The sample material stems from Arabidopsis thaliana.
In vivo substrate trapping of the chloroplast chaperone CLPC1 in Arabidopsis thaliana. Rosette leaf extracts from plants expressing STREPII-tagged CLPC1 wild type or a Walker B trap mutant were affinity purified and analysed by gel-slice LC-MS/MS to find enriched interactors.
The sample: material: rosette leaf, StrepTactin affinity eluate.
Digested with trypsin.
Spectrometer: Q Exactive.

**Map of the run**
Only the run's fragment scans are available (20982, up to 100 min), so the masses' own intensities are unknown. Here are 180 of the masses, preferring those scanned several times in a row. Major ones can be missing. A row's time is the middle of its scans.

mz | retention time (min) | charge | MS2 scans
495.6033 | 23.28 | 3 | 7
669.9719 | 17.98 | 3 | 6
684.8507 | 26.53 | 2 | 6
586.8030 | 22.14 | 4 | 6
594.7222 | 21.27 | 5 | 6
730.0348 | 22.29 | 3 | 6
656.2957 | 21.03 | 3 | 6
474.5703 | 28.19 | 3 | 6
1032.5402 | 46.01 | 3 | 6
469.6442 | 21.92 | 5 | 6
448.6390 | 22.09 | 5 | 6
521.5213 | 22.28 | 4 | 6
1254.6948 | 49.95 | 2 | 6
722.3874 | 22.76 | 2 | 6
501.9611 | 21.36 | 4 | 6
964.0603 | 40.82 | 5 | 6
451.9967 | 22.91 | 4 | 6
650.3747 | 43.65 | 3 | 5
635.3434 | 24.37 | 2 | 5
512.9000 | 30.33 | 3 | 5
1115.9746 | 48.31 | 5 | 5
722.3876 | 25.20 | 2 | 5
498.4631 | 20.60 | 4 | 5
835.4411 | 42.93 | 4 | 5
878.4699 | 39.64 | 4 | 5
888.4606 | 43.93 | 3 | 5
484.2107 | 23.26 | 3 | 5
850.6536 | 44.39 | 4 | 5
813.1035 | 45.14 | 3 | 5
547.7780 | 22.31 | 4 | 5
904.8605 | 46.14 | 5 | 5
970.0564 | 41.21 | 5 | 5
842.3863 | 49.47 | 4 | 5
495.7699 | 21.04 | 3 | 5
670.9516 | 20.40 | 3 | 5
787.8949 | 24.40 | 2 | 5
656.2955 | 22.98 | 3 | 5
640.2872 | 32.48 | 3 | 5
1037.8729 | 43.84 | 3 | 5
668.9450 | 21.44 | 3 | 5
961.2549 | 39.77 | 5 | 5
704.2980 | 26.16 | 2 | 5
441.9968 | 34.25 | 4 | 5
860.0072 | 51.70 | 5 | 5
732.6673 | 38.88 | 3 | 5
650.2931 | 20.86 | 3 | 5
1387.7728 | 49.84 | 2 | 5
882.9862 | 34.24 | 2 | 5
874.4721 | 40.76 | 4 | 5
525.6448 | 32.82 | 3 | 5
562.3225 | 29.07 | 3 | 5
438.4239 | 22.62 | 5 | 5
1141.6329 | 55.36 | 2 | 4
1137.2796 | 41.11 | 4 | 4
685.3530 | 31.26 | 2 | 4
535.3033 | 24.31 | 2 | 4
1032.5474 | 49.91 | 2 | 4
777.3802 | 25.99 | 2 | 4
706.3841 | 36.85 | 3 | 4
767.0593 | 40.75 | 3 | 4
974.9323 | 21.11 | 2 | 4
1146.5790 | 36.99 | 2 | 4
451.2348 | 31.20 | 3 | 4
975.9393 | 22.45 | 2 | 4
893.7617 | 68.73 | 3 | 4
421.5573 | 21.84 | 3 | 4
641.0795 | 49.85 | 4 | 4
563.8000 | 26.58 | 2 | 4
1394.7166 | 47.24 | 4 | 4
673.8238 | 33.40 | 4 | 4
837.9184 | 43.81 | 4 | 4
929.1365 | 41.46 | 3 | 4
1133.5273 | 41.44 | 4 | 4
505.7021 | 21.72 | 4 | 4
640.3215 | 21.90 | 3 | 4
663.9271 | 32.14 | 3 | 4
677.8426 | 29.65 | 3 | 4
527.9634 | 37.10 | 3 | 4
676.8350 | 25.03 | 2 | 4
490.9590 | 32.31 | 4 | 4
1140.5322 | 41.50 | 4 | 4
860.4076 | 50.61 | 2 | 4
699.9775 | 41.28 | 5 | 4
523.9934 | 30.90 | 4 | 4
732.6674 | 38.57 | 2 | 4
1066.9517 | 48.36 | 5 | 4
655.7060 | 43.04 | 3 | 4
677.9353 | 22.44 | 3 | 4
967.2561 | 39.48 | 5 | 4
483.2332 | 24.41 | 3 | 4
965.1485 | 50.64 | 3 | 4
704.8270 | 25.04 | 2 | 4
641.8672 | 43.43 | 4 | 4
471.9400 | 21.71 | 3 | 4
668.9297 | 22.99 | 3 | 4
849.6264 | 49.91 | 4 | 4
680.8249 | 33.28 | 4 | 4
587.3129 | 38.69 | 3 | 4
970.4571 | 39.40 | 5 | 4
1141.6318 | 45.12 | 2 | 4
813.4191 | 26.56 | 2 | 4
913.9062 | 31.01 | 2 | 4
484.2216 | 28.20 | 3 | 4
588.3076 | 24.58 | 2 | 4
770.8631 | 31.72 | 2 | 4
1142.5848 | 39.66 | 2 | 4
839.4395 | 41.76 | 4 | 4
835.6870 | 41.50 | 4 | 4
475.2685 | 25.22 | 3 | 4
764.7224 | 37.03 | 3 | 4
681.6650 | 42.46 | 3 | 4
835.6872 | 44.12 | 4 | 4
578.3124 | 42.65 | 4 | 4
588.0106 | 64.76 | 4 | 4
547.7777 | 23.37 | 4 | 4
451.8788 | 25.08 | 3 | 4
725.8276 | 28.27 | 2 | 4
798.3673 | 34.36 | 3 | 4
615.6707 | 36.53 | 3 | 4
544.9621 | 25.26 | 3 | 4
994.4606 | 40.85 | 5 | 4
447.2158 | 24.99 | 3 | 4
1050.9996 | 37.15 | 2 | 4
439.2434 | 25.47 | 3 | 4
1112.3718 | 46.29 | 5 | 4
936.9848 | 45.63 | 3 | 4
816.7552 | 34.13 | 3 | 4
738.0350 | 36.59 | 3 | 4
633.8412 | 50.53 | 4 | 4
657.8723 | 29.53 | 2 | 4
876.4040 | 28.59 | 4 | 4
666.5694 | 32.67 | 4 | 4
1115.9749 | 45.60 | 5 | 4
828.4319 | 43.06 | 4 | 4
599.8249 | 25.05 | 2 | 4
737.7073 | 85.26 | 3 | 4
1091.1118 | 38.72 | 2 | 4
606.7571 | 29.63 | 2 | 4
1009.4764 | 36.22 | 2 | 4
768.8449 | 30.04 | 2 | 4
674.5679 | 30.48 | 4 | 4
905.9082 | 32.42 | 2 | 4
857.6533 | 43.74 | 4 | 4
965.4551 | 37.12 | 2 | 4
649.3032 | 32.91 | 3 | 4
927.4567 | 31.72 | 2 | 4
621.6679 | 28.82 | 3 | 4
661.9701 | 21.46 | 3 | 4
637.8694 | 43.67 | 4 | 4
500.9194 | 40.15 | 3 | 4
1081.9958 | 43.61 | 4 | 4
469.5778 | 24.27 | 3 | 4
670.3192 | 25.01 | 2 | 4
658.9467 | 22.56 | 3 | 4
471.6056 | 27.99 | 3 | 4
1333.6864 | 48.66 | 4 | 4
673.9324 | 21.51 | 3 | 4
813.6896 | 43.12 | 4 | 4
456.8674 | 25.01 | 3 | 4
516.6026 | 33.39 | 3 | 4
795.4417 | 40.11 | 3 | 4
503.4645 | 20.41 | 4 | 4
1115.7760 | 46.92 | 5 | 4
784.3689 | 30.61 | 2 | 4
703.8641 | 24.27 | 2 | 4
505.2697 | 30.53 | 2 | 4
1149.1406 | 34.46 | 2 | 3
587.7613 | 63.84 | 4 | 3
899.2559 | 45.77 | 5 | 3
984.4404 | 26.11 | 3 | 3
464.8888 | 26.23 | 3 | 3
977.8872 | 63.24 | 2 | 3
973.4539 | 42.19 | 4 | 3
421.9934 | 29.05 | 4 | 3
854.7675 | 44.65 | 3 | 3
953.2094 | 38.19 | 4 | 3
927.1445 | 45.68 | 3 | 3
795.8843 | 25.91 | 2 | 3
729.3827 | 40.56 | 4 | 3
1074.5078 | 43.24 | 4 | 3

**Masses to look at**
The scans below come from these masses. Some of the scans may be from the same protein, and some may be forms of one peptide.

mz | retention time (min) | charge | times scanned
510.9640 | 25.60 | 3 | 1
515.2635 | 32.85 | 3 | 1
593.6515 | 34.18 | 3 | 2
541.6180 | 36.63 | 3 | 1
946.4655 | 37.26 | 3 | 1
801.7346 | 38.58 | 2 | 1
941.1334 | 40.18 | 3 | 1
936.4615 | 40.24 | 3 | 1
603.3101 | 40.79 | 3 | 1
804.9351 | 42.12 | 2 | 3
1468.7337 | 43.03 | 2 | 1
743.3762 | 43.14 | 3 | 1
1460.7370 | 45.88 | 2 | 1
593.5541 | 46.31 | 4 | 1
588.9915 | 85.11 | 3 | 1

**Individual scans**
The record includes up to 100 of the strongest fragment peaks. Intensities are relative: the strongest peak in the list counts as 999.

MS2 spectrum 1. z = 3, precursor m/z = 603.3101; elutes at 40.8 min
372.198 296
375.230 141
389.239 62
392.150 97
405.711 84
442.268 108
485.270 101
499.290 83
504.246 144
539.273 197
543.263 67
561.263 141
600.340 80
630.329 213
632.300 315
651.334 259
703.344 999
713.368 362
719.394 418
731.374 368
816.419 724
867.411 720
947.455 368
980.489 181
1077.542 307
Top hit: GLKEAMTPLSEFEDKL
Confidence in the match: 90%
Peaks accounted for: 375.230 = y3, 651.334 = y5, 867.411 = y7, 980.489 = y8, 1077.542 = y9, 539.273 = y9^2, 499.290 = b5, 630.329 = b6, 731.374 = b7, 713.368 = b7-H2O, 405.711 = b8-H2O^2, 442.268 = int. LKEA

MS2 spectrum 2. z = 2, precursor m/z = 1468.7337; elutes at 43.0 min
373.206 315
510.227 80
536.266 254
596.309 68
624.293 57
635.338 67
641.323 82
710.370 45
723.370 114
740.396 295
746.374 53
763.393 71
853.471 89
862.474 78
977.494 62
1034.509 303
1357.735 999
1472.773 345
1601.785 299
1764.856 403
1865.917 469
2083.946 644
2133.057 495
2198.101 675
Top hit: VIENANVIM(ox)ATYEDPLLGDVQVYPEK
Confidence in the match: 99%
Peaks accounted for: 373.206 = y3, 536.266 = y4, 635.338 = y5, 763.393 = y6, 862.474 = y7, 977.494 = y8, 1034.509 = y9, 1357.735 = y12, 1472.773 = y13, 1601.785 = y14, 1764.856 = y15, 1865.917 = y16, 641.323 = b6, 740.396 = b7, 853.471 = b8, 746.374 = y6-NH3, 2133.057 = y19-CH4SO, 624.293 = b6-NH3, 723.370 = b7-NH3

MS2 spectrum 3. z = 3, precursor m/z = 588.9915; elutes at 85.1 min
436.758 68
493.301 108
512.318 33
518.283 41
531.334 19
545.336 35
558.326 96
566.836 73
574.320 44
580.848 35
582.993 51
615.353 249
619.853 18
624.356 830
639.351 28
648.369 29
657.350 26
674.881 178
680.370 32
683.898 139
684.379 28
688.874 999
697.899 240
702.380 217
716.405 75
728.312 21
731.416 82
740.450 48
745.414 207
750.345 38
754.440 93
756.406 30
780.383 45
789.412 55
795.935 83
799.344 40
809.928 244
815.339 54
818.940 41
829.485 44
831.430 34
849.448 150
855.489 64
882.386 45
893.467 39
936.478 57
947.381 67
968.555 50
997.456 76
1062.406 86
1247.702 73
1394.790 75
Top hit: RRPYTVVLFDEIEK
Confidence in the match: 85%
Peaks accounted for: 518.283 = y4, 780.383 = y6, 893.467 = y7, 436.758 = b7^2, 493.301 = b8^2, 566.836 = b9^2, 1247.702 = b10, 624.356 = b10^2, 688.874 = b11^2, 745.414 = b12^2, 809.928 = b13^2, 795.935 = y13-H2O^2, 657.350 = b5-NH3, 756.406 = b6-NH3, 855.489 = b7-NH3, 968.555 = b8-NH3, 558.326 = b9-NH3^2, 615.353 = b10-H2O^2, 680.370 = b11-NH3^2, 582.993 = parent-H2O^3

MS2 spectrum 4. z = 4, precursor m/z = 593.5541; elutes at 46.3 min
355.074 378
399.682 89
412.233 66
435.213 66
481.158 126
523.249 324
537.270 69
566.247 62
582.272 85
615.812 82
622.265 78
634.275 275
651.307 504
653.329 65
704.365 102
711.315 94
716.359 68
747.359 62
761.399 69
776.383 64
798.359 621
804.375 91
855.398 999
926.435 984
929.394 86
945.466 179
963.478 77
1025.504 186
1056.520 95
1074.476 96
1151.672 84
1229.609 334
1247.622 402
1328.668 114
Top hit: GVQYLNEIKDSVVAGFQW(diox)ASK
Confidence in the match: 40%
Peaks accounted for: 523.249 = y4, 651.307 = y5, 855.398 = y7, 926.435 = y8, 1025.504 = y9, 804.375 = b7, 1247.622 = b11, 634.275 = y5-NH3, 1229.609 = b11-H2O, 1328.668 = b12-H2O

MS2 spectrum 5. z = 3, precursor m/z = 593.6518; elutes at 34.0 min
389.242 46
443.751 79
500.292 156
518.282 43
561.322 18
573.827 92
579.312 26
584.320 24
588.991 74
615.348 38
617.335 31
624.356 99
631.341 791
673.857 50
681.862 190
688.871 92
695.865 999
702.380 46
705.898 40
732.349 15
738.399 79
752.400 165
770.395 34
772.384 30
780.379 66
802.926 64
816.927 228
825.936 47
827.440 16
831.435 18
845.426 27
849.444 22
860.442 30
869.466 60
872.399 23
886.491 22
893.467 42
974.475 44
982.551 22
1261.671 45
Top hit: (fo)-RRPYSVVLFDEIEK
Confidence in the match: 35%
Peaks accounted for: 389.242 = y3, 518.282 = y4, 780.379 = y6, 893.467 = y7, 886.491 = b7, 443.751 = b7^2, 500.292 = b8^2, 573.827 = b9^2, 1261.671 = b10, 631.341 = b10^2, 695.865 = b11^2, 752.400 = b12^2, 816.927 = b13^2, 770.395 = b6-NH3, 869.466 = b7-NH3, 982.551 = b8-NH3

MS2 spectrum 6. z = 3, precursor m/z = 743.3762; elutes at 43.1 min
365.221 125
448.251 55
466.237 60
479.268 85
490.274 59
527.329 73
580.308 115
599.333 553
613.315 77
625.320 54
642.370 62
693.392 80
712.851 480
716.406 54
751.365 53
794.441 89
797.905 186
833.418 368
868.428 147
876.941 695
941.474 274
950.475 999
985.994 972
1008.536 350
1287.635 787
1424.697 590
Top hit: GTVAFSAGLHGW(diox)AFTLTNFAK
Confidence in the match: 85%
Peaks accounted for: 365.221 = y3, 479.268 = y4, 580.308 = y5, 693.392 = y6, 794.441 = y7, 1424.697 = y12, 712.851 = y12^2, 797.905 = y14^2, 833.418 = y15^2, 876.941 = y16^2, 950.475 = y17^2, 985.994 = y18^2, 941.474 = b10, 868.428 = y16-NH3^2

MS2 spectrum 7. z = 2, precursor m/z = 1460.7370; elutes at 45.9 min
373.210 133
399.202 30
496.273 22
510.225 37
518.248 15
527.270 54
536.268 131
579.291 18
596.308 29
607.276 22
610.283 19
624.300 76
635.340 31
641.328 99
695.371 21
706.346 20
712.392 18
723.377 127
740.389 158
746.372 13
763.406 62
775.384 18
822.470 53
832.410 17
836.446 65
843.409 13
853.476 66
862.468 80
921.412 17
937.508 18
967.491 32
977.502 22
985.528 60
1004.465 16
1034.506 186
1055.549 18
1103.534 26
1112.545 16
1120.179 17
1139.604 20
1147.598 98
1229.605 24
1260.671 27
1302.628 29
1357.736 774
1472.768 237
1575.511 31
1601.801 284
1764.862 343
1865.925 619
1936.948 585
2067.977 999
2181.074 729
Against scan 2, the neutral mass is about 15.99 Da lighter. Recurring here: that scan's y7, y8, y9, y12, y13, y14, y15 and y16.
Top hit: VIENANVIMATYEDPLLGDVQVYPEK
Confidence in the match: 99%
Peaks accounted for: 373.210 = y3, 536.268 = y4, 635.340 = y5, 763.406 = y6, 862.468 = y7, 977.502 = y8, 1034.506 = y9, 1147.598 = y10, 1260.671 = y11, 1357.736 = y12, 1472.768 = y13, 1601.801 = y14, 1764.862 = y15, 1865.925 = y16, 1936.948 = y17, 2067.977 = y18, 2181.074 = y19, 641.328 = b6, 740.389 = b7, 853.476 = b8, 1055.549 = b10, 746.372 = y6-NH3, 624.300 = b6-NH3, 723.377 = b7-NH3, 836.446 = b8-NH3, 967.491 = b9-NH3, 1302.628 = b12-NH3, 496.273 = int. PLLGD

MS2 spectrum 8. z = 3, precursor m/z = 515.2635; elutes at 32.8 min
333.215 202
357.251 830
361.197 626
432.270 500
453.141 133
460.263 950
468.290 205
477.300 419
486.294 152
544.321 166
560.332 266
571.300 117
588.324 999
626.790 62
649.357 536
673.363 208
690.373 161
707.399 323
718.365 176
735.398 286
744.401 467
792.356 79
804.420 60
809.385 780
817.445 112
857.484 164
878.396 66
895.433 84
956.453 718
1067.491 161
Top hit: RGFVQFC(cam)YEPIK
Confidence in the match: 99%
Peaks accounted for: 357.251 = y3, 486.294 = y4, 649.357 = y5, 809.385 = y6, 956.453 = y7, 361.197 = b3, 460.263 = b4, 588.324 = b5, 735.398 = b6, 895.433 = b7, 468.290 = y4-H2O, 792.356 = y6-NH3, 1067.491 = y8-NH3, 571.300 = b5-NH3, 718.365 = b6-NH3, 878.396 = b7-NH3, 432.270 = a4, 560.332 = a5, 707.399 = a6, 453.141 = int. C(cam)YE

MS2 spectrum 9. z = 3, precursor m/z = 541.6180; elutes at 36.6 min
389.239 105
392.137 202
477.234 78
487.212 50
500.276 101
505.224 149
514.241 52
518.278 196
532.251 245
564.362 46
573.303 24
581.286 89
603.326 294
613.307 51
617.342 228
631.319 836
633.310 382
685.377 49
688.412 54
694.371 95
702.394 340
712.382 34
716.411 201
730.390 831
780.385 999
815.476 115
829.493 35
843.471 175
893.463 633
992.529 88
Top hit: (fo)-RPYSVVLFDEIEK
Confidence in the match: 85%
Peaks accounted for: 389.239 = y3, 518.278 = y4, 633.310 = y5, 780.385 = y6, 893.463 = y7, 992.529 = y8, 532.251 = b4, 631.319 = b5, 730.390 = b6, 843.471 = b7, 500.276 = y4-H2O, 514.241 = b4-H2O, 613.307 = b5-H2O, 712.382 = b6-H2O, 603.326 = a5, 702.394 = a6, 815.476 = a7

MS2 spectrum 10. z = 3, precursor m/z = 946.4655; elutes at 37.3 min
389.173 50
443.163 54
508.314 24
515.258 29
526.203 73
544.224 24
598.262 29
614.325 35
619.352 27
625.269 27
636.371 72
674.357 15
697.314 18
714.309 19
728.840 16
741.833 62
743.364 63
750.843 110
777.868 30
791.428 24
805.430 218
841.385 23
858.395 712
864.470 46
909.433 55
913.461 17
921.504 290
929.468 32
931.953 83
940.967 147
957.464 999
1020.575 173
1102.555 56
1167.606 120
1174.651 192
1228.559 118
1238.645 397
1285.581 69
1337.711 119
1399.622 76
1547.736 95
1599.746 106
Top hit: RQETVEDVPC(pam)GNTVAM(ox)VGLDQFITK
Confidence in the match: 75%
Peaks accounted for: 508.314 = y4, 636.371 = y5, 921.504 = y8, 1020.575 = y9, 1167.606 = y10, 1238.645 = y11, 1337.711 = y12, 940.967 = y17^2, 515.258 = b4, 614.325 = b5, 743.364 = b6, 858.395 = b7, 957.464 = b8, 1228.559 = b10, 1285.581 = b11, 1399.622 = b12, 750.843 = b13^2, 1599.746 = b14, 619.352 = y5-NH3, 1174.651 = y11-CH4SO, 931.953 = y17-H2O^2, 741.833 = b13-H2O^2, 929.468 = a8

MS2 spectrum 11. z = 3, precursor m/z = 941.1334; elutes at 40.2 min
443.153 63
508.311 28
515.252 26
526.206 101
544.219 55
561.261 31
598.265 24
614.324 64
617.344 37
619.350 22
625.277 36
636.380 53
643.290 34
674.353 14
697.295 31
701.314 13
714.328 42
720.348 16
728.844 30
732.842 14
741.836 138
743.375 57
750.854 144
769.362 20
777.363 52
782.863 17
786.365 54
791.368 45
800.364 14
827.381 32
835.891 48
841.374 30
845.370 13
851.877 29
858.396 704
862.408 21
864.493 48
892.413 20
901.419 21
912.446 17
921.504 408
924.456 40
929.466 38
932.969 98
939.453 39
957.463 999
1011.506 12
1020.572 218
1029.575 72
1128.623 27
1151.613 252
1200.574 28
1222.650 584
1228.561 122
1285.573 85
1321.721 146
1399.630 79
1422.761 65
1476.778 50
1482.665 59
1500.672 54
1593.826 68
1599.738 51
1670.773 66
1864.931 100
Top hit: RQETVEDVPC(pam)GNTVAMVGLDQFITK
Confidence in the match: 75%
Peaks accounted for: 508.311 = y4, 636.380 = y5, 864.493 = y7, 921.504 = y8, 1020.572 = y9, 1151.613 = y10, 1222.650 = y11, 1321.721 = y12, 1422.761 = y13, 1593.826 = y15, 1864.931 = y17, 932.969 = y17^2, 515.252 = b4, 614.324 = b5, 743.375 = b6, 858.396 = b7, 957.463 = b8, 1228.561 = b10, 1285.573 = b11, 643.290 = b11^2, 1399.630 = b12, 1500.672 = b13, 750.854 = b13^2, 1599.738 = b14, 800.364 = b14^2, 1670.773 = b15, 835.891 = b15^2, 901.419 = b16^2, 619.350 = y5-NH3, 924.456 = y17-NH3^2, 841.374 = b7-NH3, 939.453 = b8-H2O, 1482.665 = b13-H2O, 741.836 = b13-H2O^2, 791.368 = b14-H2O^2, 827.381 = b15-NH3^2, 892.413 = b16-H2O^2, 929.466 = a8, 1200.574 = a10, 544.219 = int. PC(pam)GNT

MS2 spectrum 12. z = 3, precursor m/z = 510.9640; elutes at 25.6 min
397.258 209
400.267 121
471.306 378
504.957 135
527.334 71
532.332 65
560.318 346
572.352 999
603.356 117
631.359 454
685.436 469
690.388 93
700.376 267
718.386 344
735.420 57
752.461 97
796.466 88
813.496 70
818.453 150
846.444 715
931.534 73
Top hit: (fo)-RVIYASQITAKPR
Confidence in the match: 80%
Peaks accounted for: 400.267 = y3, 471.306 = y4, 572.352 = y5, 685.436 = y6, 813.496 = y7, 397.258 = b3, 560.318 = b4, 631.359 = b5, 718.386 = b6, 846.444 = b7, 796.466 = y7-NH3, 700.376 = b6-H2O, 818.453 = a7, 504.957 = parent-H2O^3

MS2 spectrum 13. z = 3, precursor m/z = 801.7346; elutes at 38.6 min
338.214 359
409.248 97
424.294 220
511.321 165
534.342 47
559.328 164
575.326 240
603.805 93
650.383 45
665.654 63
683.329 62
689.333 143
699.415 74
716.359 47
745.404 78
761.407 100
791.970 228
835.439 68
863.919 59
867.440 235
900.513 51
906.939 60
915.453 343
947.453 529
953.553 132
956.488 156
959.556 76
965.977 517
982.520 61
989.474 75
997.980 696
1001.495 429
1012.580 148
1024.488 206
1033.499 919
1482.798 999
Top hit: (pyro)-QIIATC(cam)MNDQKDKLWPM(ox)LAK
Confidence in the match: 70%
Other candidates: (pyro)-QIIATC(cam)M(ox)NDQKDKLWPMLAK 20%
Fragments explained for the leading candidate: 575.326 = y5, 761.407 = y6, 867.440 = y14^2, 947.453 = y15^2, 997.980 = y16^2, 1033.499 = y17^2, 689.333 = y17^3, 338.214 = b3, 409.248 = b4, 835.439 = y14-CH4SO^2, 965.977 = y16-CH4SO^2, 989.474 = y16-NH3^2, 1001.495 = y17-CH4SO^2, 1024.488 = y17-H2O^2

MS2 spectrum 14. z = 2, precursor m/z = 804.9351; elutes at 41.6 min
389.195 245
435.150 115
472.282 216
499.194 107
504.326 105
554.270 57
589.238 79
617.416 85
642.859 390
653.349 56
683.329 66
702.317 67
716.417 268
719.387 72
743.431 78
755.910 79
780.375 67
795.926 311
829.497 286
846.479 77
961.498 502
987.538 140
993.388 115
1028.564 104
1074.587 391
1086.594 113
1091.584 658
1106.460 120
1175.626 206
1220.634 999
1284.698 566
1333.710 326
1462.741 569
Top hit: RPYSVILFDEIEK
Confidence in the match: 85%
Other candidates: RPYTVVLFDEIEK 5%
Fragments explained for the leading candidate: 780.375 = y6, 716.417 = b6, 829.497 = b7, 1091.584 = b9, 1220.634 = b10, 1333.710 = b11, 1462.741 = b12, 1175.626 = y10-NH3, 795.926 = parent-H2O^2

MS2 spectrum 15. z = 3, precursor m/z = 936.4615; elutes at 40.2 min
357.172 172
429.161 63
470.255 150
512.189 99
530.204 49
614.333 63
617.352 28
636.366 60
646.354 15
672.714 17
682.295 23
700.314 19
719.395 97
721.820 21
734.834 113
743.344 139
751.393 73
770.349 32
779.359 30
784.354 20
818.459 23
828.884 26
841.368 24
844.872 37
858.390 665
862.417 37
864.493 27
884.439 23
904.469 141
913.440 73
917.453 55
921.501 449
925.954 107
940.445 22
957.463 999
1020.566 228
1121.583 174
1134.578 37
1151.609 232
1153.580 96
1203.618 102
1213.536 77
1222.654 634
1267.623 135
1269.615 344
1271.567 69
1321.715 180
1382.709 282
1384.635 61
Top hit: RQETVEDVPC(cam)GNTVAMVGLDQFITK
Confidence in the match: 99%
Peaks accounted for: 636.366 = y5, 751.393 = y6, 864.493 = y7, 921.501 = y8, 1020.566 = y9, 1151.609 = y10, 1222.654 = y11, 1321.715 = y12, 925.954 = y17^2, 614.333 = b5, 858.390 = b7, 957.463 = b8, 1271.567 = b11, 828.884 = b15^2, 904.469 = y8-NH3, 1134.578 = y10-NH3, 917.453 = y17-NH3^2, 841.368 = b7-NH3, 940.445 = b8-NH3, 734.834 = b13-H2O^2, 784.354 = b14-H2O^2, 530.204 = int. PC(cam)GNT

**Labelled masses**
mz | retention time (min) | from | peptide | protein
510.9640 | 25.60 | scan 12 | (fo)-RVIYASQITAKPR (uncertain) | LOS1, if the peptide is right
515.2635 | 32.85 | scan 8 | RGFVQFC(cam)YEPIK | LOS1
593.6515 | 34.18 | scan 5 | (fo)-RRPYSVVLFDEIEK (only a guess) | CLPB4, if the peptide is right
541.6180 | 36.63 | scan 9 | (fo)-RPYSVVLFDEIEK | CLPB4
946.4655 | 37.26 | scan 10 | RQETVEDVPC(pam)GNTVAM(ox)VGLDQFITK (uncertain) | LOS1, if the peptide is right
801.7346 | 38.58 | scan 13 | (pyro)-QIIATC(cam)MNDQKDKLWPM(ox)LAK (site uncertain) | LOS1
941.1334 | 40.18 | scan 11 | RQETVEDVPC(pam)GNTVAMVGLDQFITK (uncertain) | LOS1, if the peptide is right
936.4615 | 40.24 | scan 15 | RQETVEDVPC(cam)GNTVAMVGLDQFITK | LOS1
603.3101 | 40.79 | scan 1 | GLKEAMTPLSEFEDKL | LOS1
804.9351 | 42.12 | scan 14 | RPYSVILFDEIEK | -
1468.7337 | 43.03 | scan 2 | VIENANVIM(ox)ATYEDPLLGDVQVYPEK | LOS1
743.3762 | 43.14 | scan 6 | GTVAFSAGLHGW(diox)AFTLTNFAK | LOS1
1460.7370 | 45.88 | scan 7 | VIENANVIMATYEDPLLGDVQVYPEK | LOS1
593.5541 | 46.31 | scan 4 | GVQYLNEIKDSVVAGFQW(diox)ASK (only a guess) | LOS1, if the peptide is right
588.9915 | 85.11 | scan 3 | RRPYTVVLFDEIEK | CLPC1

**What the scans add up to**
- Scans 1, 2, 6, 7, 8, 13 and 15: 6 peptides of Elongation factor 2 (LOS1, Q9ASR1). These scans cover residues 181-227, 269-300, 439-463 and 828-843 of its 843 residues. Scans 4, 10, 11 and 12 may belong here too.